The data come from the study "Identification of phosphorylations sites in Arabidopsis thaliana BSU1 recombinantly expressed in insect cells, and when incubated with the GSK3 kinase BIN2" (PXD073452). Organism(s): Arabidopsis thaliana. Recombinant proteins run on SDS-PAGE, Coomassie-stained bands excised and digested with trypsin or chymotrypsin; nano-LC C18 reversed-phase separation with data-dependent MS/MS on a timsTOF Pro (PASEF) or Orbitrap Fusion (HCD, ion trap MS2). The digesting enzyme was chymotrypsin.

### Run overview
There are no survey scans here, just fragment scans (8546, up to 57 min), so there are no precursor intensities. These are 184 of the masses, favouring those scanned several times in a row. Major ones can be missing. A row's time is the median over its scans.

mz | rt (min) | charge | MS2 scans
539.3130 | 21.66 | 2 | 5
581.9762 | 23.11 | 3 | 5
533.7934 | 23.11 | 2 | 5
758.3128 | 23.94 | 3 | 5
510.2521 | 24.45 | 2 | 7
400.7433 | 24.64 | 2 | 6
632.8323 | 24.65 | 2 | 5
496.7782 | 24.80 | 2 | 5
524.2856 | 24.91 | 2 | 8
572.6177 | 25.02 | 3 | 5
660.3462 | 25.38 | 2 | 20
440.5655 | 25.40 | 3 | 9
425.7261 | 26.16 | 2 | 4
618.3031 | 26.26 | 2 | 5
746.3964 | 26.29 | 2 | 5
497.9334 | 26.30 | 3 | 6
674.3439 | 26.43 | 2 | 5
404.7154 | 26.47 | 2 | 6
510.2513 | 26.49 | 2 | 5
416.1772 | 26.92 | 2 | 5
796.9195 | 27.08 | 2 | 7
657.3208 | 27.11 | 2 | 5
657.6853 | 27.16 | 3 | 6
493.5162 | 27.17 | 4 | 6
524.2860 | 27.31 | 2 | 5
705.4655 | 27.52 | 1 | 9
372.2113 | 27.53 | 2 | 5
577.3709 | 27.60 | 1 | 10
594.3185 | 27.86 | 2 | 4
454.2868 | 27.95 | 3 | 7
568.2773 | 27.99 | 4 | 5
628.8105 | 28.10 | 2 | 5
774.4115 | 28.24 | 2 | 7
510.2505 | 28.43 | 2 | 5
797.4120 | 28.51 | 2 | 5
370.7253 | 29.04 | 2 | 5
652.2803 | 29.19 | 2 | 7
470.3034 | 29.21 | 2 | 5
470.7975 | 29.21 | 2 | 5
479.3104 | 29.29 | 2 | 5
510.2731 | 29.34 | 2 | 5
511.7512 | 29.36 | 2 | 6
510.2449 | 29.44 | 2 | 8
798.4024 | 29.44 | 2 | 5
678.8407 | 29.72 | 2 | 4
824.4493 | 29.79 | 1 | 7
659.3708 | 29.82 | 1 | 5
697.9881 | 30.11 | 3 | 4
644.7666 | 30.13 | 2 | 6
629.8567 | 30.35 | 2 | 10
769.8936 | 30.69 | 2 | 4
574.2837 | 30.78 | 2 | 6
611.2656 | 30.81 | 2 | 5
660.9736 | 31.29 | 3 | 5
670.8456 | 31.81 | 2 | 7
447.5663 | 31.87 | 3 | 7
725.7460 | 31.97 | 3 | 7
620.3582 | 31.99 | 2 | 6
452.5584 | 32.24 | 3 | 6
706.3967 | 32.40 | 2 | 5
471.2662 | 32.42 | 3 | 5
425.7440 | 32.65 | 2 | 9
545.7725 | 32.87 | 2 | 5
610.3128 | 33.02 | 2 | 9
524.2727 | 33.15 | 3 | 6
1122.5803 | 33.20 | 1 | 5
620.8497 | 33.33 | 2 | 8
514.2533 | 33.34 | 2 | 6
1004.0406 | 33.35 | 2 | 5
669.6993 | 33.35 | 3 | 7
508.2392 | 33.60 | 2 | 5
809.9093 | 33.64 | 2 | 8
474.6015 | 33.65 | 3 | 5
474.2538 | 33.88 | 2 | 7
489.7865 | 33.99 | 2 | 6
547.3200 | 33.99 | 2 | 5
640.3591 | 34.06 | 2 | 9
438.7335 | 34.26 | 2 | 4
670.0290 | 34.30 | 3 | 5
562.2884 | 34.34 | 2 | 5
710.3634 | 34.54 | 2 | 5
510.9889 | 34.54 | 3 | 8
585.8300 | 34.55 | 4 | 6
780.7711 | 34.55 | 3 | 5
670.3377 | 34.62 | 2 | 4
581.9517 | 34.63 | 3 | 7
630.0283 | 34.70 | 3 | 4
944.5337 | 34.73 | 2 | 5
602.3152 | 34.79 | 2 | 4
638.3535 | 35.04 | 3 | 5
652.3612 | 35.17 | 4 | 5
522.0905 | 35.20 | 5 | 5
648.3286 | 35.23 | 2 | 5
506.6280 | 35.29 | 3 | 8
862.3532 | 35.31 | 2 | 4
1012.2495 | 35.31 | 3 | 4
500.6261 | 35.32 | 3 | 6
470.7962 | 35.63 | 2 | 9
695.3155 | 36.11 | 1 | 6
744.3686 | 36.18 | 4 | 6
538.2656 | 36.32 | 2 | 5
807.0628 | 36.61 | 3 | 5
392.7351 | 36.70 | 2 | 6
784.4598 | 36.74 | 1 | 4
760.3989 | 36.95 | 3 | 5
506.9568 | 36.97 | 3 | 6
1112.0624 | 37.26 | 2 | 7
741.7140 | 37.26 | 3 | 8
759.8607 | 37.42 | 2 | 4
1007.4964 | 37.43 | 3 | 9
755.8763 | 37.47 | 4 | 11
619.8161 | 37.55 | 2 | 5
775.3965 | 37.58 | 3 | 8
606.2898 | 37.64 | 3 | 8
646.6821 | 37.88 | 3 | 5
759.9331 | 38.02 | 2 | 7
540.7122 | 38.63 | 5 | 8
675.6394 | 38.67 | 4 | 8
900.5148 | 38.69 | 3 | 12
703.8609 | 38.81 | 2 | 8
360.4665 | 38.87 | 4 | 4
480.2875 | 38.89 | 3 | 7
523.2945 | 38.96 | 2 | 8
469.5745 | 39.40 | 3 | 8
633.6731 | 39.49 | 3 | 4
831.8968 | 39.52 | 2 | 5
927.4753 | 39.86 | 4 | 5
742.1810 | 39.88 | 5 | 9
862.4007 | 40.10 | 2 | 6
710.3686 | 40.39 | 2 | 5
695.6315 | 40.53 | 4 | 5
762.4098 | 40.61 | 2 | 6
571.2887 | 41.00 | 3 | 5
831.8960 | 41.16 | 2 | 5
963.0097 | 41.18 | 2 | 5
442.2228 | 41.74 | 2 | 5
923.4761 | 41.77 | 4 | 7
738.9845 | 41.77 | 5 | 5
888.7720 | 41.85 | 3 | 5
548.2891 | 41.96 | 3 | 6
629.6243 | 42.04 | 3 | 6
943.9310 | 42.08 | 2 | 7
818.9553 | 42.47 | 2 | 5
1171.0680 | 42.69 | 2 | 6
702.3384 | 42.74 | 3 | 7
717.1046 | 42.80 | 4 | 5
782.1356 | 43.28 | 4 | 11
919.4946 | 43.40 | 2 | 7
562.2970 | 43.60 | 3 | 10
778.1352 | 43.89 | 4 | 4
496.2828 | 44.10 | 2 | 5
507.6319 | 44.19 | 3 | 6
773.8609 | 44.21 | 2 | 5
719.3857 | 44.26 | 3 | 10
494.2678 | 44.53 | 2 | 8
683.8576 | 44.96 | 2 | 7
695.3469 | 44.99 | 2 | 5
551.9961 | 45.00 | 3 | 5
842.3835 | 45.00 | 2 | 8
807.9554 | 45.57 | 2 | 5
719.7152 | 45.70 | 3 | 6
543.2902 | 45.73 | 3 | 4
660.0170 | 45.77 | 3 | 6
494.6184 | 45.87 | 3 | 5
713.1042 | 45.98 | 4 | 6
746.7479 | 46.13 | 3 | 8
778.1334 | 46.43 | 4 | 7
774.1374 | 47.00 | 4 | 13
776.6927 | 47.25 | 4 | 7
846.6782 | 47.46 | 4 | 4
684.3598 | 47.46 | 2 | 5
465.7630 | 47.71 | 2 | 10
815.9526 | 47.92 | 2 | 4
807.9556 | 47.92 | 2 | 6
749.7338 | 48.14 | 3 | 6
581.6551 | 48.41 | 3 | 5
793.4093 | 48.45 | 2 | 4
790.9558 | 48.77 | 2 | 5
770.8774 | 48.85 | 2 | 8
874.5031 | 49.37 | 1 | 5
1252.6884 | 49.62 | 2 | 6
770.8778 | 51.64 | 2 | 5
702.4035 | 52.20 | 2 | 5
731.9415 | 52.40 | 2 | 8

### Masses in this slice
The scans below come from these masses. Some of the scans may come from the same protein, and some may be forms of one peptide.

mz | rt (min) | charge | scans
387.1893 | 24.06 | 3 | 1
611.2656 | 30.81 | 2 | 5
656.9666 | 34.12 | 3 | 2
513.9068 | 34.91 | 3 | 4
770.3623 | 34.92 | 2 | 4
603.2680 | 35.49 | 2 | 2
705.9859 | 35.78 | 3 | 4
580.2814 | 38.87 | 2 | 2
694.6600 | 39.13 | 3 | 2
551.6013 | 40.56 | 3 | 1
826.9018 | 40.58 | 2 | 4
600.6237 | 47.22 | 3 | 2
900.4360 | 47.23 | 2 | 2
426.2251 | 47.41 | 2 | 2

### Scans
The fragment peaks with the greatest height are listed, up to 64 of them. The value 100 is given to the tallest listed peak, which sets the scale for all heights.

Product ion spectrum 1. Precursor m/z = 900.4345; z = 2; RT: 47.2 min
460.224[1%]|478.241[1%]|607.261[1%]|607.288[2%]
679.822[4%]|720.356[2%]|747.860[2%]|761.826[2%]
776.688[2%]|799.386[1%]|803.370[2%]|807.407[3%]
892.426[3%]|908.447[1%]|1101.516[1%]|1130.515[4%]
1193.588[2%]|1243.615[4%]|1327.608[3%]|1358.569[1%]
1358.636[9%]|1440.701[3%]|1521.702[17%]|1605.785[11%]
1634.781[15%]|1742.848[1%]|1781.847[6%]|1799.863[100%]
Interpretation: GHPSVEGDITHIDYLF
Assignment confidence: almost certain, 99%
Alternatives: n/a
Explained peaks: 807.407 -> y6 | 908.447 -> y7 | 1193.588 -> y10 | 1605.785 -> y14 | 1742.848 -> y15 | 478.241 -> b5 | 607.288 -> b6 | 892.426 -> b9 | 1130.515 -> b11 | 1243.615 -> b12 | 1358.636 -> b13 | 679.822 -> b13^2 | 1521.702 -> b14 | 1634.781 -> b15 | 460.224 -> b5-18 | 1799.863 -> precursor

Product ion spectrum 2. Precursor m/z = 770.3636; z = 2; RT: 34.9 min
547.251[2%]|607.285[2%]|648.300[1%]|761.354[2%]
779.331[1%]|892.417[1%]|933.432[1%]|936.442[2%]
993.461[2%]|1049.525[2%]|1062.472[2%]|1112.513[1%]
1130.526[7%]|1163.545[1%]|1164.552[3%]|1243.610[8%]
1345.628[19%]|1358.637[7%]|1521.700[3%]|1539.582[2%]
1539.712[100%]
Relative to scan 1, the neutral mass is about 260.14 Da lighter. The peaks in common include scan 1's b6, b9, b11, b12 and b13. Moved by the same mass: scan 1's y6 to 547.251 (y4 here), y7 to 648.300 (y5 here), y10 to 933.432 (y8 here), y14 to 1345.628 (y12 here).
Interpretation: GHPSVEGDITHIDY
Assignment confidence: almost certain, 99%
Alternatives: n/a
Explained peaks: 547.251 -> y4 | 648.300 -> y5 | 933.432 -> y8 | 1062.472 -> y9 | 1345.628 -> y12 | 607.285 -> b6 | 779.331 -> b8 | 892.417 -> b9 | 993.461 -> b10 | 1130.526 -> b11 | 1243.610 -> b12 | 1358.637 -> b13 | 1112.513 -> b11-18 | 761.354 -> precursor-18^2 | 1539.712 -> precursor

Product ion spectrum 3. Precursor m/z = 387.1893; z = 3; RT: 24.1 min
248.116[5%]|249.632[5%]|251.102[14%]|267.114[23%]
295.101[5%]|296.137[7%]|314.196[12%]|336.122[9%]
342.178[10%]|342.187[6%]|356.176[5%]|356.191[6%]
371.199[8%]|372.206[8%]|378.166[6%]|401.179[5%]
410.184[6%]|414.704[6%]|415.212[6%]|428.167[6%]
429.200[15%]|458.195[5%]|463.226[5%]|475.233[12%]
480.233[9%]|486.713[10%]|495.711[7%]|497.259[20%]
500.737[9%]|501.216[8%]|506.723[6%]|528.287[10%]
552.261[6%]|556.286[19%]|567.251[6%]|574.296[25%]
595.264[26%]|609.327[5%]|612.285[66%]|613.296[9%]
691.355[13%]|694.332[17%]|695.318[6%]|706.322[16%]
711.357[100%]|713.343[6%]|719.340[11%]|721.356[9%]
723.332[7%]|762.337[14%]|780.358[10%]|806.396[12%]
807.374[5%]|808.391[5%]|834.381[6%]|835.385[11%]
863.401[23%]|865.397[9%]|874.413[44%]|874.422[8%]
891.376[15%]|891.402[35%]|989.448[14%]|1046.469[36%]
Interpretation: LGDYVDRGQH
Assignment confidence: almost certain, 99%
Alternatives: n/a
Explained peaks: 497.259 -> y4 | 612.285 -> y5 | 711.357 -> y6 | 356.176 -> y6^2 | 874.413 -> y7 | 989.448 -> y8 | 1046.469 -> y9 | 267.114 -> y2-17 | 480.233 -> y4-17 | 595.264 -> y5-17 | 694.332 -> y6-17 | 429.200 -> y7-17^2 | 486.713 -> y8-17^2 | 336.122 -> int GDY | 342.187 -> int RGQ | 378.166 -> int DYV

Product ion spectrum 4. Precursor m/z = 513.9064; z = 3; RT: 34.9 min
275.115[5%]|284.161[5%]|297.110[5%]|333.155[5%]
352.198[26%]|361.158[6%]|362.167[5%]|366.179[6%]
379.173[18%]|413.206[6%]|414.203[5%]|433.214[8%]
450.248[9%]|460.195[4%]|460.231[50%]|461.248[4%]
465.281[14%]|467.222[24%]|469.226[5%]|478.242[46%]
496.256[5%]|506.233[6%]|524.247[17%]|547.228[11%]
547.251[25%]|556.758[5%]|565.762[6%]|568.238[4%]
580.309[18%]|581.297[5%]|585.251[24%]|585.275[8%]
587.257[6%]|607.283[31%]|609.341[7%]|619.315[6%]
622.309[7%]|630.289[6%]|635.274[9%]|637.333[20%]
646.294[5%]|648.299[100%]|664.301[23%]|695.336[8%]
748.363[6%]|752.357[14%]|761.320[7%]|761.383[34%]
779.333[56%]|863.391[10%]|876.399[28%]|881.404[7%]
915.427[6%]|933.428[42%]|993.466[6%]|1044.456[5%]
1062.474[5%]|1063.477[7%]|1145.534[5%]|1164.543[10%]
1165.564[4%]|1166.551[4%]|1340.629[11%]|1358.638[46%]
Same neutral mass as scan 2, in a different charge state and at about the same time. Shared peaks include that scan's b6, b8, b10, b13, y4, y5, y8 and y9.
Interpretation: GHPSVEGDITHIDY
Assignment confidence: almost certain, 98%
Alternatives: n/a
Explained peaks: 297.110 -> y2 | 547.251 -> y4 | 648.299 -> y5 | 761.383 -> y6 | 876.399 -> y7 | 933.428 -> y8 | 467.222 -> y8^2 | 1062.474 -> y9 | 379.173 -> b4 | 478.242 -> b5 | 607.283 -> b6 | 664.301 -> b7 | 779.333 -> b8 | 993.466 -> b10 | 565.762 -> b11^2 | 622.309 -> b12^2 | 1358.638 -> b13 | 630.289 -> y5-18 | 915.427 -> y8-18 | 1044.456 -> y9-18 | 361.158 -> b4-18 | 460.231 -> b5-18 | 646.294 -> b7-18 | 761.320 -> b8-18 | 556.758 -> b11-18^2 | 1340.629 -> b13-18 | 450.248 -> a5 | 284.161 -> int PSV | 352.198 -> int ITH | 366.179 -> int HID | 413.206 -> int PSVE | 465.281 -> int ITHI | 585.251 -> int PSVEGD

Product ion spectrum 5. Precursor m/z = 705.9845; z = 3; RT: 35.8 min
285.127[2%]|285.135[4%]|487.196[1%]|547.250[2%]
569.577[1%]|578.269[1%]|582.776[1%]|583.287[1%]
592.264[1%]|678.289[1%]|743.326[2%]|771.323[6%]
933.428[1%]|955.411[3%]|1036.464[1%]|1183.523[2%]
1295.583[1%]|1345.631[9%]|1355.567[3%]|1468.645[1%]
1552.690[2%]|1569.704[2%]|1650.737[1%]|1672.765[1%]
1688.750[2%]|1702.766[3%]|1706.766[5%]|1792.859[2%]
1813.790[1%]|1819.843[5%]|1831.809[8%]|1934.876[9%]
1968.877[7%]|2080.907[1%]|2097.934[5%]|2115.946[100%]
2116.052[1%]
Relative to scan 2, the neutral mass is about 576.22 Da heavier. Shared peaks include that scan's y4, y8 and y12. Moved by the same mass: that scan's b6 to 1183.523 (b10 here), b8 to 1355.567 (b12 here), b9 to 1468.645 (b13 here), b10 to 1569.704 (b14 here), b11 to 1706.766 (b15 here).
Interpretation: FHEYGHPSVEGDITHIDY
Assignment confidence: almost certain, 99%
Alternatives: n/a
Explained peaks: 547.250 -> y4 | 933.428 -> y8 | 1345.631 -> y12 | 1702.766 -> y15 | 1831.809 -> y16 | 1968.877 -> y17 | 285.135 -> b2 | 771.323 -> b6 | 955.411 -> b8 | 1183.523 -> b10 | 592.264 -> b10^2 | 1355.567 -> b12 | 678.289 -> b12^2 | 1468.645 -> b13 | 1569.704 -> b14 | 1706.766 -> b15 | 1819.843 -> b16 | 1934.876 -> b17 | 1813.790 -> y16-18 | 1036.464 -> b9-18 | 1688.750 -> b15-18 | 743.326 -> a6 | 2115.946 -> precursor | 487.196 -> int HEYG

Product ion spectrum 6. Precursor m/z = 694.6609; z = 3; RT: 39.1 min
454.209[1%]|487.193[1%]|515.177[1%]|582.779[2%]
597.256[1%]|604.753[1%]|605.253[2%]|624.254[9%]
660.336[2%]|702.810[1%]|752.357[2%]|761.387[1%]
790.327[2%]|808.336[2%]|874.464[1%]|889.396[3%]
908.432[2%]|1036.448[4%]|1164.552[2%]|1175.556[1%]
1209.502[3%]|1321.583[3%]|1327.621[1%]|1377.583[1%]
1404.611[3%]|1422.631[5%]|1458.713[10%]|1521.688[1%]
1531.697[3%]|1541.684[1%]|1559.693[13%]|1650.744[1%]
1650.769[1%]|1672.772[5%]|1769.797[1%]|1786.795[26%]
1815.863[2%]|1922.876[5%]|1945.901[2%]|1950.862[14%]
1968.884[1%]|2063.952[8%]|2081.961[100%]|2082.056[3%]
Interpretation: HEYGHPSVEGDITHIDYL
Assignment confidence: almost certain, 99%
Alternatives: n/a
Explained peaks: 660.336 -> y5 | 761.387 -> y6 | 874.464 -> y7 | 1175.556 -> y10 | 1458.713 -> y13 | 1815.863 -> y16 | 908.432 -> y16^2 | 487.193 -> b4 | 624.254 -> b5 | 808.336 -> b7 | 454.209 -> b8^2 | 1036.448 -> b9 | 604.753 -> b11^2 | 1321.583 -> b12 | 1422.631 -> b13 | 1559.693 -> b14 | 1672.772 -> b15 | 1950.862 -> b17 | 790.327 -> b7-18 | 889.396 -> b8-18 | 1404.611 -> b13-18 | 702.810 -> b13-18^2 | 1541.684 -> b14-18 | 1769.797 -> b16-18 | 1531.697 -> a14 | 1922.876 -> a17 | 2081.961 -> precursor

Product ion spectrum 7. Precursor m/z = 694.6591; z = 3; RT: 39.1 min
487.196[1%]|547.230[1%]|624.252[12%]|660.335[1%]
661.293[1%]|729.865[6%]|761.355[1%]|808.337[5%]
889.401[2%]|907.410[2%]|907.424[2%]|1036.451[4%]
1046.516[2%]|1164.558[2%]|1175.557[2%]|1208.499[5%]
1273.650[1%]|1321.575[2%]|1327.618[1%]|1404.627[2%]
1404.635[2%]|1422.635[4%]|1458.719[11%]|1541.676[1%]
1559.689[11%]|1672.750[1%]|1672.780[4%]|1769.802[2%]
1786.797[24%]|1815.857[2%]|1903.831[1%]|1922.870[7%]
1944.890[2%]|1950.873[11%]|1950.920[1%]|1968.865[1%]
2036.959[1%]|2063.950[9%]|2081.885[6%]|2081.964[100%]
Same precursor as scan 6 and at about the same time. Shared peaks include scan 6's b13, b14, b15, b17, y5, y10, y13 and y16.
Interpretation: HEYGHPSVEGDITHIDYL
Assignment confidence: almost certain, 99%
Alternatives: n/a
Explained peaks: 660.335 -> y5 | 1046.516 -> y9 | 1175.557 -> y10 | 1458.719 -> y13 | 729.865 -> y13^2 | 1815.857 -> y16 | 1944.890 -> y17 | 487.196 -> b4 | 624.252 -> b5 | 808.337 -> b7 | 907.410 -> b8 | 1036.451 -> b9 | 547.230 -> b10^2 | 1208.499 -> b11 | 1321.575 -> b12 | 661.293 -> b12^2 | 1422.635 -> b13 | 1559.689 -> b14 | 1672.780 -> b15 | 1950.873 -> b17 | 889.401 -> b8-18 | 1404.627 -> b13-18 | 1541.676 -> b14-18 | 1769.802 -> b16-18 | 1922.870 -> a17 | 2081.964 -> precursor

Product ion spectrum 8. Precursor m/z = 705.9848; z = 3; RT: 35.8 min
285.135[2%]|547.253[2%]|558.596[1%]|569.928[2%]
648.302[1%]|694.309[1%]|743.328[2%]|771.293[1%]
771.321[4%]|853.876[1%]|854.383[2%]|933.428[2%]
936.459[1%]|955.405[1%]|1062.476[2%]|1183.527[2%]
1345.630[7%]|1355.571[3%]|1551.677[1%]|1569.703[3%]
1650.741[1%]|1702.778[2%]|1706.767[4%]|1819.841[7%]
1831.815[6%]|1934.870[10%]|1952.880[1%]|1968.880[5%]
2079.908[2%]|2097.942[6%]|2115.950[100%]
Same precursor as scan 5 and at about the same time. Recurring here: scan 5's b16, b17, y4, y8, y12, y15, y16 and y17.
Interpretation: FHEYGHPSVEGDITHIDY
Assignment confidence: almost certain, 99%
Alternatives: n/a
Explained peaks: 547.253 -> y4 | 648.302 -> y5 | 933.428 -> y8 | 1062.476 -> y9 | 1345.630 -> y12 | 1702.778 -> y15 | 1831.815 -> y16 | 1968.880 -> y17 | 285.135 -> b2 | 771.321 -> b6 | 955.405 -> b8 | 1183.527 -> b10 | 1355.571 -> b12 | 1569.703 -> b14 | 1706.767 -> b15 | 853.876 -> b15^2 | 1819.841 -> b16 | 1934.870 -> b17 | 1551.677 -> b14-18 | 743.328 -> a6 | 2115.950 -> precursor | 854.383 -> b15^2+i

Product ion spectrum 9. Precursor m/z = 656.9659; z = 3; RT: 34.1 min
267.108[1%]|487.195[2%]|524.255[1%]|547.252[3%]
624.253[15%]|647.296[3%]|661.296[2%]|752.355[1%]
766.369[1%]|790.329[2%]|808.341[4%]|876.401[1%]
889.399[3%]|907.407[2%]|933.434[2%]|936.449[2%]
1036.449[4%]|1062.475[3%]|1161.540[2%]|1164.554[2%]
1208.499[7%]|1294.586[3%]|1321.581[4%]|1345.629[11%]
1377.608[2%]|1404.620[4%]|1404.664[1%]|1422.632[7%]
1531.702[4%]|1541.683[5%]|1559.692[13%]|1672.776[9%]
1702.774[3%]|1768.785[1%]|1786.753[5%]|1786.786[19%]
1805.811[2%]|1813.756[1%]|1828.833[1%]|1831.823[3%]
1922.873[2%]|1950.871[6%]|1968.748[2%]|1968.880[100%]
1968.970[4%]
Compared with scan 7, this peptide measures about 113.08 Da lighter. Shared peaks include that scan's b8, b9, b11, b12, b12^2, b13, b14 and b15. Shifted by that mass: that scan's y5 to 547.252 (y4 here), y9 to 933.434 (y8 here), y10 to 1062.475 (y9 here), y13 to 1345.629 (y12 here), y16 to 1702.774 (y15 here).
Interpretation: HEYGHPSVEGDITHIDY
Assignment confidence: almost certain, 99%
Alternatives: n/a
Explained peaks: 547.252 -> y4 | 933.434 -> y8 | 1062.475 -> y9 | 1161.540 -> y10 | 1345.629 -> y12 | 1702.774 -> y15 | 1831.823 -> y16 | 267.108 -> b2 | 487.195 -> b4 | 624.253 -> b5 | 808.341 -> b7 | 907.407 -> b8 | 1036.449 -> b9 | 1208.499 -> b11 | 1321.581 -> b12 | 661.296 -> b12^2 | 1422.632 -> b13 | 1559.692 -> b14 | 1672.776 -> b15 | 790.329 -> b7-18 | 889.399 -> b8-18 | 1404.620 -> b13-18 | 1541.683 -> b14-18 | 1531.702 -> a14 | 1968.880 -> precursor

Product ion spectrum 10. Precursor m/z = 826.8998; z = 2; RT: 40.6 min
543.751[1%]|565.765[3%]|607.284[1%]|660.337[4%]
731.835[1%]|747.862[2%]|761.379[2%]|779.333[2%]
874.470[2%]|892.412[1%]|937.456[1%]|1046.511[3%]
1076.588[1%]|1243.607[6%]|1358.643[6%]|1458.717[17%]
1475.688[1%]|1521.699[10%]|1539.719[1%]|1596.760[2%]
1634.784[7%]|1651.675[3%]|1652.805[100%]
Compared with scan 2, the neutral mass is about 113.07 Da heavier. The peaks in common include scan 2's b6, b8, b9, b12 and b13. Moved by the same mass: that scan's y4 to 660.337 (y5 here), y5 to 761.379 (y6 here), y8 to 1046.511 (y9 here), y12 to 1458.717 (y13 here).
Interpretation: GHPSVEGDITHIDYL
Assignment confidence: almost certain, 99%
Alternatives: n/a
Explained peaks: 660.337 -> y5 | 761.379 -> y6 | 874.470 -> y7 | 1046.511 -> y9 | 1458.717 -> y13 | 607.284 -> b6 | 779.333 -> b8 | 892.412 -> b9 | 565.765 -> b11^2 | 1243.607 -> b12 | 1358.643 -> b13 | 1521.699 -> b14

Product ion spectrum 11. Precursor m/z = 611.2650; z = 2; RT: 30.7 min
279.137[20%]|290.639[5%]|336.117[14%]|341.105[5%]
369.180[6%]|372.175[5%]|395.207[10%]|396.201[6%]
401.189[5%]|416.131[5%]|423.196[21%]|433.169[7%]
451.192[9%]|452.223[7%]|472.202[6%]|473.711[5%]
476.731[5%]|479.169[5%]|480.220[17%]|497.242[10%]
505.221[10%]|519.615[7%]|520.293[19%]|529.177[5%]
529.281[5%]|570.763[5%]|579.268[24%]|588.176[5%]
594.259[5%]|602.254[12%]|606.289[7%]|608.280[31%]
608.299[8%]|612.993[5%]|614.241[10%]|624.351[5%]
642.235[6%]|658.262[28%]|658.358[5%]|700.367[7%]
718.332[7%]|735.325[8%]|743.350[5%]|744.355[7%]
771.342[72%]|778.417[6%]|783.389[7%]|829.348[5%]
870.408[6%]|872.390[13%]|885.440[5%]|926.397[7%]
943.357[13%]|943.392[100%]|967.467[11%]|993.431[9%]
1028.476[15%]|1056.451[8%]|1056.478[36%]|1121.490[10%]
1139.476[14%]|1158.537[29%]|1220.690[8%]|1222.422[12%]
Interpretation: GDIHGQYGDLM[+15.9949]
Assignment confidence: almost certain, 99%
Alternatives: n/a
Explained peaks: 279.137 -> y2 | 451.192 -> y4 | 614.241 -> y5 | 423.196 -> b4 | 480.220 -> b5 | 608.280 -> b6 | 771.342 -> b7 | 943.392 -> b9 | 472.202 -> b9^2 | 1056.478 -> b10 | 433.169 -> y4-18 | 872.390 -> y8-64 | 395.207 -> a4 | 452.223 -> a5 | 743.350 -> a7 | 1028.476 -> a10 | 579.268 -> precursor-64^2 | 602.254 -> precursor-18^2 | 336.117 -> int YGD

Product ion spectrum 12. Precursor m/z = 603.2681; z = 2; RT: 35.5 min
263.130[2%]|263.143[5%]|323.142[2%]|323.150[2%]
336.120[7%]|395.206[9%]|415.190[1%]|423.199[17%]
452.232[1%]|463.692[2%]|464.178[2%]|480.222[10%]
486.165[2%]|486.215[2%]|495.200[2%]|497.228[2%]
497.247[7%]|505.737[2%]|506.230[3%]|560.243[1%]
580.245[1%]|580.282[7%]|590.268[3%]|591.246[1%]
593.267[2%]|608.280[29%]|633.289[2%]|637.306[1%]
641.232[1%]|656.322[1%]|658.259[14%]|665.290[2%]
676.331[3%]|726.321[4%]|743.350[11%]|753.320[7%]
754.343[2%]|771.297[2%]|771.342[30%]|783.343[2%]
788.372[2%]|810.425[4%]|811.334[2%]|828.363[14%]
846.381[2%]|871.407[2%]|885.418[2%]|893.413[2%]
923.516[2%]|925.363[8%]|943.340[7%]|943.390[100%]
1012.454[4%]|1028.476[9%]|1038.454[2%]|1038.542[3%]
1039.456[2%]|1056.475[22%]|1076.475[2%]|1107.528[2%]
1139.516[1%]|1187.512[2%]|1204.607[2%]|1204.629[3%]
Relative to scan 11, this peptide measures about 15.99 Da lighter. Recurring here: scan 11's b4, b5, b6, b7, b9 and b10. Shifted by that mass: that scan's y2 to 263.143.
Interpretation: GDIHGQYGDLM
Assignment confidence: almost certain, 99%
Alternatives: n/a
Explained peaks: 263.143 -> y2 | 726.321 -> y6 | 783.343 -> y7 | 423.199 -> b4 | 480.222 -> b5 | 608.280 -> b6 | 771.342 -> b7 | 828.363 -> b8 | 943.390 -> b9 | 1056.475 -> b10 | 580.245 -> y5-18 | 590.268 -> b6-18 | 591.246 -> b6-17 | 811.334 -> b8-17 | 463.692 -> b9-17^2 | 1038.454 -> b10-18 | 1039.456 -> b10-17 | 395.206 -> a4 | 580.282 -> a6 | 743.350 -> a7 | 1028.476 -> a10 | 336.120 -> int YGD | 464.178 -> int QYGD

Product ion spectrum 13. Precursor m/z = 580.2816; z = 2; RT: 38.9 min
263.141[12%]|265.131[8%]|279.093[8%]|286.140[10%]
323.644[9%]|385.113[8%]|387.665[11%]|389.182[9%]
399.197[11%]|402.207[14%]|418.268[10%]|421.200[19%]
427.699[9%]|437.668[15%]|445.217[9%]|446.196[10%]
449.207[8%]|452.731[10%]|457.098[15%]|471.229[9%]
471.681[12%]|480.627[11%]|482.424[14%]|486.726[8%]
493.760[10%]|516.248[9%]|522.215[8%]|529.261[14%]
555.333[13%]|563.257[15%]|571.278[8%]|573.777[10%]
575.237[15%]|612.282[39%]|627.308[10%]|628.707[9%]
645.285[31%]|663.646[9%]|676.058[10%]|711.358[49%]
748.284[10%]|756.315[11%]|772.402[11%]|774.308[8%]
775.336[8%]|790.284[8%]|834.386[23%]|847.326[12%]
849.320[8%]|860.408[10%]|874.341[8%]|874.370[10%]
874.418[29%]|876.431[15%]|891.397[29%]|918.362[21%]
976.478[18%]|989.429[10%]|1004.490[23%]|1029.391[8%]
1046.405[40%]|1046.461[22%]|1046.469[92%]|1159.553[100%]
Same neutral mass as scan 3, in a different charge state, but 15 min later. Shared peaks include scan 3's y5, y6, y7, y8 and y9.
Interpretation: LGDYVDRGQH
Assignment confidence: almost certain, 99%
Alternatives: n/a
Explained peaks: 612.282 -> y5 | 711.358 -> y6 | 874.418 -> y7 | 989.429 -> y8 | 1046.461 -> y9 | 286.140 -> b3 | 449.207 -> b4 | 876.431 -> b8 | 1004.490 -> b9 | 645.285 -> b6-18 | 571.278 -> precursor-18^2 | 1159.553 -> precursor

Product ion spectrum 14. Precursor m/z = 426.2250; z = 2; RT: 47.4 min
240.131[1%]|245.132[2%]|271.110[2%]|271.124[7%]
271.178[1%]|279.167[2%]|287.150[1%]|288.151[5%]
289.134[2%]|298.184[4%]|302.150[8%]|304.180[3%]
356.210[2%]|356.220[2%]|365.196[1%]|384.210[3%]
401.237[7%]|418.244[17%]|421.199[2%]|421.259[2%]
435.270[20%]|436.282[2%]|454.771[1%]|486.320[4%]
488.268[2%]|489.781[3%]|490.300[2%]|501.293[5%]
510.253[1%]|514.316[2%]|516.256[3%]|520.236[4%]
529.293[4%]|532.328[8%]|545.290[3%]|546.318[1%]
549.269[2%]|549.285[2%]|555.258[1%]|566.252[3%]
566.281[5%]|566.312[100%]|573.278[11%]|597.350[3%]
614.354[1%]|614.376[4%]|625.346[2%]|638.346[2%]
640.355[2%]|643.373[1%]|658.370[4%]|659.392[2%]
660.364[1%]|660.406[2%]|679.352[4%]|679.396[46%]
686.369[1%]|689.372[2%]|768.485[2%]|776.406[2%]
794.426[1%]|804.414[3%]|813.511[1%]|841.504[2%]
Interpretation: GDLMRLF
Assignment confidence: almost certain, 99%
Alternatives: n/a
Explained peaks: 279.167 -> y2 | 435.270 -> y3 | 566.312 -> y4 | 679.396 -> y5 | 794.426 -> y6 | 573.278 -> b5 | 287.150 -> b5^2 | 686.369 -> b6 | 418.244 -> y3-17 | 549.285 -> y4-17 | 776.406 -> y6-18 | 545.290 -> a5 | 658.370 -> a6 | 245.132 -> int LM | 288.151 -> int MR | 514.316 -> int LMRL | 516.256 -> int DLMR

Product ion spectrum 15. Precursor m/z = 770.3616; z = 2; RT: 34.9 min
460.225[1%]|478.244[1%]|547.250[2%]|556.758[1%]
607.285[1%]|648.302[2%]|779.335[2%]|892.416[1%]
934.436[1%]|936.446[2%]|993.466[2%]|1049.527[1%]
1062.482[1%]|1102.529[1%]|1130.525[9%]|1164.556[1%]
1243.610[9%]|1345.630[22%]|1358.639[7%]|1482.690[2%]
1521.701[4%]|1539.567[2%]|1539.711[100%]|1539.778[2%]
Same precursor as scan 2 and at about the same time. Shared peaks include scan 2's b10, b11, b12, b13, y4, y5, y9 and y12.
Interpretation: GHPSVEGDITHIDY
Assignment confidence: almost certain, 99%
Alternatives: n/a
Explained peaks: 547.250 -> y4 | 648.302 -> y5 | 1062.482 -> y9 | 1345.630 -> y12 | 1482.690 -> y13 | 478.244 -> b5 | 607.285 -> b6 | 779.335 -> b8 | 892.416 -> b9 | 993.466 -> b10 | 1130.525 -> b11 | 1243.610 -> b12 | 1358.639 -> b13 | 556.758 -> b11-18^2 | 1102.529 -> a11 | 1539.711 -> precursor

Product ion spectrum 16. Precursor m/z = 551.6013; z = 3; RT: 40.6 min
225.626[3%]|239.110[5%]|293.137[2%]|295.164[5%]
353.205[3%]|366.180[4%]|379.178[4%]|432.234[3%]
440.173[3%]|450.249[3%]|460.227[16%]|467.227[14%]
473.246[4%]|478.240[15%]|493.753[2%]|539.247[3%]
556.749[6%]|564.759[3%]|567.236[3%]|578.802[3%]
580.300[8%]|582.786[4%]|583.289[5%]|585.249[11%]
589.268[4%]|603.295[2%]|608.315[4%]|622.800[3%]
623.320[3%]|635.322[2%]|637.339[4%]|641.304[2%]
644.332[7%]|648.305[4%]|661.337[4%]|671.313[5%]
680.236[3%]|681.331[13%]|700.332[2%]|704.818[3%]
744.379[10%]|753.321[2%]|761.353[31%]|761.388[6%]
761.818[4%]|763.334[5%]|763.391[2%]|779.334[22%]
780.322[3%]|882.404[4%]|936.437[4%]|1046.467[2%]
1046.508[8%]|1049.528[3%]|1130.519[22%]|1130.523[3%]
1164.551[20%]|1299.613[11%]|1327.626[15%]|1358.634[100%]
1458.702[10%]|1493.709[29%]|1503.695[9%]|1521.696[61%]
Same neutral mass as scan 10, in a different charge state and at about the same time. Recurring here: scan 10's b8, b13, b14, y6, y9 and y13.
Interpretation: GHPSVEGDITHIDYL
Assignment confidence: almost certain, 99%
Alternatives: n/a
Explained peaks: 295.164 -> y2 | 761.388 -> y6 | 1046.508 -> y9 | 681.331 -> y12^2 | 1458.702 -> y13 | 379.178 -> b4 | 478.240 -> b5 | 779.334 -> b8 | 1130.523 -> b11 | 1358.634 -> b13 | 1521.696 -> b14 | 761.353 -> b14^2 | 460.227 -> b5-18 | 589.268 -> b6-18 | 556.749 -> b11-18^2 | 1503.695 -> b14-18 | 450.249 -> a5 | 1493.709 -> a14 | 366.180 -> int HID | 467.227 -> int DITH | 585.249 -> int PSVEGD

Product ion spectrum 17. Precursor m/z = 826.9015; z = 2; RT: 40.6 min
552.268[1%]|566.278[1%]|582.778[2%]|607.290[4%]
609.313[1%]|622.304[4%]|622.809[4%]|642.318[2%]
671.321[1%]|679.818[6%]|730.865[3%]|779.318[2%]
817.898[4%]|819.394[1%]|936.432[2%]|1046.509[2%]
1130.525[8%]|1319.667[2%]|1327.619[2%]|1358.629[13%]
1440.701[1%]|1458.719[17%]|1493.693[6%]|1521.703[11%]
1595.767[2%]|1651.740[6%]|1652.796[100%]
Same precursor as scan 10 and at about the same time. Recurring here: that scan's b6, b8, b13, b14, y9 and y13.
Interpretation: GHPSVEGDITHIDYL
Assignment confidence: almost certain, 99%
Alternatives: n/a
Explained peaks: 1046.509 -> y9 | 1458.719 -> y13 | 1595.767 -> y14 | 607.290 -> b6 | 779.318 -> b8 | 1130.525 -> b11 | 622.304 -> b12^2 | 1358.629 -> b13 | 679.818 -> b13^2 | 1521.703 -> b14 | 642.318 -> y5-18 | 1440.701 -> y13-18 | 1493.693 -> a14 | 817.898 -> precursor-18^2 | 1652.796 -> precursor | 622.809 -> b12^2+i

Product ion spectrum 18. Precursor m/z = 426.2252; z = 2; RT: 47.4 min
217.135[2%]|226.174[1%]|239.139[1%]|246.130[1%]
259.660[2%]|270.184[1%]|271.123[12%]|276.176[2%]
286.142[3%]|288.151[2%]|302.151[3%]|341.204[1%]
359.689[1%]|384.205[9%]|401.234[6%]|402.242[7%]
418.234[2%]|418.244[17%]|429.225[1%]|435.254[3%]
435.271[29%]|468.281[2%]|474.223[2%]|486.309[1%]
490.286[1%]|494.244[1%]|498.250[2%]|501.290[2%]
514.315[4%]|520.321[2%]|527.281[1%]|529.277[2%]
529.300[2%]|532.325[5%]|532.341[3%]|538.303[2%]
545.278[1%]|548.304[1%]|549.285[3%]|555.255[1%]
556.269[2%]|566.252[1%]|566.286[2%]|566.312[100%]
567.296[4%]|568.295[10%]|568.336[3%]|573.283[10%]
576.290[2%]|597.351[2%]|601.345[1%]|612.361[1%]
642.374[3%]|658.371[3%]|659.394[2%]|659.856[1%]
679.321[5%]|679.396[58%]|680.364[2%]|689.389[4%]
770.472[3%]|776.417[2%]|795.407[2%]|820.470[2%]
Same precursor as scan 14 and at about the same time. Recurring here: that scan's b5, y3, y4 and y5.
Interpretation: GDLMRLF
Assignment confidence: almost certain, 98%
Alternatives: n/a
Explained peaks: 435.271 -> y3 | 566.312 -> y4 | 679.396 -> y5 | 286.142 -> b3 | 573.283 -> b5 | 418.244 -> y3-17 | 548.304 -> y4-18 | 549.285 -> y4-17 | 776.417 -> y6-18 | 288.151 -> int MR | 401.234 -> int LMR | 514.315 -> int LMRL

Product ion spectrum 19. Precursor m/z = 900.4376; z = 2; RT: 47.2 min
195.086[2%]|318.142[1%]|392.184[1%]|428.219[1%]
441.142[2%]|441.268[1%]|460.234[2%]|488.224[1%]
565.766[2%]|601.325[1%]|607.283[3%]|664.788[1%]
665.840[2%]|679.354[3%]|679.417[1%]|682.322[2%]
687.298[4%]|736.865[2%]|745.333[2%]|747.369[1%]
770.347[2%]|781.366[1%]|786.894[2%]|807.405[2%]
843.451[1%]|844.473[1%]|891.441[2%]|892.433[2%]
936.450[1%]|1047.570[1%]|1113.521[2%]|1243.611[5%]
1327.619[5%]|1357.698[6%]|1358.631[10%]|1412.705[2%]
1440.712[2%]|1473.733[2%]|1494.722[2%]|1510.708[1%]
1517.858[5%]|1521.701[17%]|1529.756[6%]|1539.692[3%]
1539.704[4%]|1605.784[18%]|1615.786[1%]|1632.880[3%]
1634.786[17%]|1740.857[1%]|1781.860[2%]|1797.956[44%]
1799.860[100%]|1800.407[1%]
Same precursor as scan 1 and at about the same time. Shared peaks include scan 1's b6, b12, b13, b14, b15, y6 and y14.
Interpretation: GHPSVEGDITHIDYLF
Assignment confidence: almost certain, 99%
Alternatives: n/a
Explained peaks: 807.405 -> y6 | 1605.784 -> y14 | 195.086 -> b2 | 607.283 -> b6 | 565.766 -> b11^2 | 1243.611 -> b12 | 1358.631 -> b13 | 1521.701 -> b14 | 1634.786 -> b15 | 460.234 -> b5-18 | 1799.860 -> precursor | 392.184 -> int IDY

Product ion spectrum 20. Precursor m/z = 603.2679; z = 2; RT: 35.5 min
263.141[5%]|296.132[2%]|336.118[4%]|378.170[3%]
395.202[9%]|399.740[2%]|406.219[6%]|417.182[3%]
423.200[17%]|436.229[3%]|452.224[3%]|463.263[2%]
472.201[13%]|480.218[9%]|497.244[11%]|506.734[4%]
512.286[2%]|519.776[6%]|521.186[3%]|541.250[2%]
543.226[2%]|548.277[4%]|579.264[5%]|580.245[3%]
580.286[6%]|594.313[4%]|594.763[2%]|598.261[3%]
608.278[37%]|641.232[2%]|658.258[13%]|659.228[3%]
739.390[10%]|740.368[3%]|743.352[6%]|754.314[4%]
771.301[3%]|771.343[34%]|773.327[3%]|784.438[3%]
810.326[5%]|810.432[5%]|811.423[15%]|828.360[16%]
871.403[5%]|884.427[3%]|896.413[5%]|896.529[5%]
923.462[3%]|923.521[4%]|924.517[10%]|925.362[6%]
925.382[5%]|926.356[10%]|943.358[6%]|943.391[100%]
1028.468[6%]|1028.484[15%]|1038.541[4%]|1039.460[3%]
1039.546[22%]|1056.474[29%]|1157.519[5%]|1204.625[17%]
Same precursor as scan 12 and at about the same time. The peaks in common include scan 12's b4, b5, b6, b7, b8, b9, b10 and y2.
Interpretation: GDIHGQYGDLM
Assignment confidence: almost certain, 99%
Alternatives: n/a
Explained peaks: 263.141 -> y2 | 378.170 -> y3 | 598.261 -> y5 | 423.200 -> b4 | 480.218 -> b5 | 608.278 -> b6 | 771.343 -> b7 | 828.360 -> b8 | 943.391 -> b9 | 472.201 -> b9^2 | 1056.474 -> b10 | 417.182 -> y4-18 | 580.245 -> y5-18 | 296.132 -> b6-17^2 | 754.314 -> b7-17 | 925.382 -> b9-18 | 926.356 -> b9-17 | 1039.460 -> b10-17 | 395.202 -> a4 | 452.224 -> a5 | 580.286 -> a6 | 743.352 -> a7 | 1028.484 -> a10 | 594.763 -> precursor-17^2 | 336.118 -> int YGD | 436.229 -> int IHGQ

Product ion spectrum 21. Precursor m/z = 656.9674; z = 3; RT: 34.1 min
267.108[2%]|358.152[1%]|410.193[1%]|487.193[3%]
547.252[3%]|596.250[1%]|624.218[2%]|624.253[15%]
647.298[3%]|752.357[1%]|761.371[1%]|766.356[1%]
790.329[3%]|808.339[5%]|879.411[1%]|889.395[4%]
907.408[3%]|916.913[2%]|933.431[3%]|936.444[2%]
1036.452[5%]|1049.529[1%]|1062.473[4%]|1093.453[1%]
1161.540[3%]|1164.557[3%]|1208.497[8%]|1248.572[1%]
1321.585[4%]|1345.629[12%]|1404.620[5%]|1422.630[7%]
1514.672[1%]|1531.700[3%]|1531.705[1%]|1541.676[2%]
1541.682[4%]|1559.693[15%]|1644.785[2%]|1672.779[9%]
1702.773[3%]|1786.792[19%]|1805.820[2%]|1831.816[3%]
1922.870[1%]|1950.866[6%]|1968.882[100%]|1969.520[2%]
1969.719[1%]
Same precursor as scan 9 and at about the same time. Recurring here: that scan's b15, y4, y8, y9, y10, y12, y15 and y16.
Interpretation: HEYGHPSVEGDITHIDY
Assignment confidence: almost certain, 99%
Alternatives: n/a
Explained peaks: 410.193 -> y3 | 547.252 -> y4 | 933.431 -> y8 | 1062.473 -> y9 | 1161.540 -> y10 | 1248.572 -> y11 | 1345.629 -> y12 | 1702.773 -> y15 | 1831.816 -> y16 | 267.108 -> b2 | 487.193 -> b4 | 624.253 -> b5 | 808.339 -> b7 | 907.408 -> b8 | 1036.452 -> b9 | 1208.497 -> b11 | 1321.585 -> b12 | 1422.630 -> b13 | 1559.693 -> b14 | 1672.779 -> b15 | 790.329 -> b7-18 | 889.395 -> b8-18 | 1404.620 -> b13-18 | 1541.676 -> b14-18 | 879.411 -> a8 | 1531.700 -> a14 | 1644.785 -> a15 | 1968.882 -> precursor | 358.152 -> int YGH

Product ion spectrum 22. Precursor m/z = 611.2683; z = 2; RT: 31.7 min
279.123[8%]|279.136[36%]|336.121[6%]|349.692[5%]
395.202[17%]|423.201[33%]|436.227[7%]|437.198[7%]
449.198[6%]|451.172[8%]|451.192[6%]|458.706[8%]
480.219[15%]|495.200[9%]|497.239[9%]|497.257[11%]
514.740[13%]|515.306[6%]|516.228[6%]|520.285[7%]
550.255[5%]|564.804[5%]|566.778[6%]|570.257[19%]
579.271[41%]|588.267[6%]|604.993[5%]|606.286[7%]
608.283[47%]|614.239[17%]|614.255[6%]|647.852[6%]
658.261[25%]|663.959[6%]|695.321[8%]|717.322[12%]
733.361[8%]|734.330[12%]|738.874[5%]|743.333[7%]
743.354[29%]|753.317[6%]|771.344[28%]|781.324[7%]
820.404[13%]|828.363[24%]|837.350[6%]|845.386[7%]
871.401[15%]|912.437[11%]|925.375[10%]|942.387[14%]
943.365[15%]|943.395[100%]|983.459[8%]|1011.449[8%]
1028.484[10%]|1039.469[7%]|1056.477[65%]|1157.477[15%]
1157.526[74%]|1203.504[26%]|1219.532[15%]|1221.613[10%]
The same precursor as scan 11. Recurring here: scan 11's b5, b6, b7, b9, b10, y2, y4 and y5.
Interpretation: GDIHGQYGDLM[+15.9949]
Assignment confidence: almost certain, 99%
Alternatives: n/a
Explained peaks: 279.136 -> y2 | 451.192 -> y4 | 614.255 -> y5 | 423.201 -> b4 | 480.219 -> b5 | 608.283 -> b6 | 771.344 -> b7 | 828.363 -> b8 | 943.395 -> b9 | 1056.477 -> b10 | 550.255 -> y5-64 | 781.324 -> y7-18 | 516.228 -> y9-18^2 | 753.317 -> b7-18 | 925.375 -> b9-18 | 1039.469 -> b10-17 | 395.202 -> a4 | 743.354 -> a7 | 1028.484 -> a10 | 579.271 -> precursor-64^2 | 336.121 -> int YGD

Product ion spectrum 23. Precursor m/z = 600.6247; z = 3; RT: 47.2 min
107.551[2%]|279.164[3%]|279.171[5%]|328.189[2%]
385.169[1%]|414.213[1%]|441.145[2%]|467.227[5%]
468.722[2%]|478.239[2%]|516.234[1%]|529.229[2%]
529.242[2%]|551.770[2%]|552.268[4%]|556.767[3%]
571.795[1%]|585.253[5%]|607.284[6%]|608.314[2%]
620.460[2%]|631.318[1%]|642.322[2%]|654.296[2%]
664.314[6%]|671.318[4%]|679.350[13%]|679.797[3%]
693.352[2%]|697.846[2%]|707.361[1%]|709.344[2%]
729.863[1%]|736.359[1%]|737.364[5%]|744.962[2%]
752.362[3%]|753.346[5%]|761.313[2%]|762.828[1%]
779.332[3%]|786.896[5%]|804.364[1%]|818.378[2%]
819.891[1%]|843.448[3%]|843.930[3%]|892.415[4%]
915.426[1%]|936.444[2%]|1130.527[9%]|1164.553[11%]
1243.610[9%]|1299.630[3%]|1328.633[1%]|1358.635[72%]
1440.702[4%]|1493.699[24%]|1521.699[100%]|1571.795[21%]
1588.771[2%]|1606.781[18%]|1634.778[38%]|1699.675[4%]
Same neutral mass as scan 1, in a different charge state and at about the same time. The peaks in common include scan 1's b5, b6, b9, b11, b12, b13, b14 and b15.
Interpretation: GHPSVEGDITHIDYLF
Assignment confidence: almost certain, 99%
Alternatives: n/a
Explained peaks: 279.171 -> y2 | 478.239 -> b5 | 607.284 -> b6 | 664.314 -> b7 | 779.332 -> b8 | 892.415 -> b9 | 1130.527 -> b11 | 1243.610 -> b12 | 1358.635 -> b13 | 1521.699 -> b14 | 1634.778 -> b15 | 761.313 -> b8-18 | 556.767 -> b11-18^2 | 1493.699 -> a14 | 1606.781 -> a15 | 467.227 -> int DITH | 529.242 -> int HIDY | 585.253 -> int PSVEGD

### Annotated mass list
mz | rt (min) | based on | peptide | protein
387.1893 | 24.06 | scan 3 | LGDYVDRGQH | BSU1 (or a close relative)
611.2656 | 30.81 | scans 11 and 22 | GDIHGQYGDLM[+15.9949] | BSU1
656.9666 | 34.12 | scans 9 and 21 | HEYGHPSVEGDITHIDY | BSU1
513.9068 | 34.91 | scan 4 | GHPSVEGDITHIDY | BSU1
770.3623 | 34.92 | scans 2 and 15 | GHPSVEGDITHIDY | BSU1
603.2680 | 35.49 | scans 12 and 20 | GDIHGQYGDLM | BSU1
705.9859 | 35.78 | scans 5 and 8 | FHEYGHPSVEGDITHIDY | BSU1
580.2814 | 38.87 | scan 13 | LGDYVDRGQH | BSU1 (or a close relative)
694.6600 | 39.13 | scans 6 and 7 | HEYGHPSVEGDITHIDYL | BSU1
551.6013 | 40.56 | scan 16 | GHPSVEGDITHIDYL | BSU1
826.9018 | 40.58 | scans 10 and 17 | GHPSVEGDITHIDYL | BSU1
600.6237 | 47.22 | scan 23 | GHPSVEGDITHIDYLF | BSU1
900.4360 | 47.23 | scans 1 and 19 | GHPSVEGDITHIDYLF | BSU1
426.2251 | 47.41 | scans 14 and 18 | GDLMRLF | BSU1 (or a close relative)

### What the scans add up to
- Scans 1, 2, 3, 4, 5, 6, 7, 8, 9, 10, 11, 12, 13, 14, 15, 16, 17, 18, 19, 20, 21, 22 and 23: 9 peptides of Serine/threonine-protein phosphatase BSU1 (BSU1, Q9LR78). These scans cover residues 509-551 of its 793 residues. 2 of the peptides could also come from a close relative.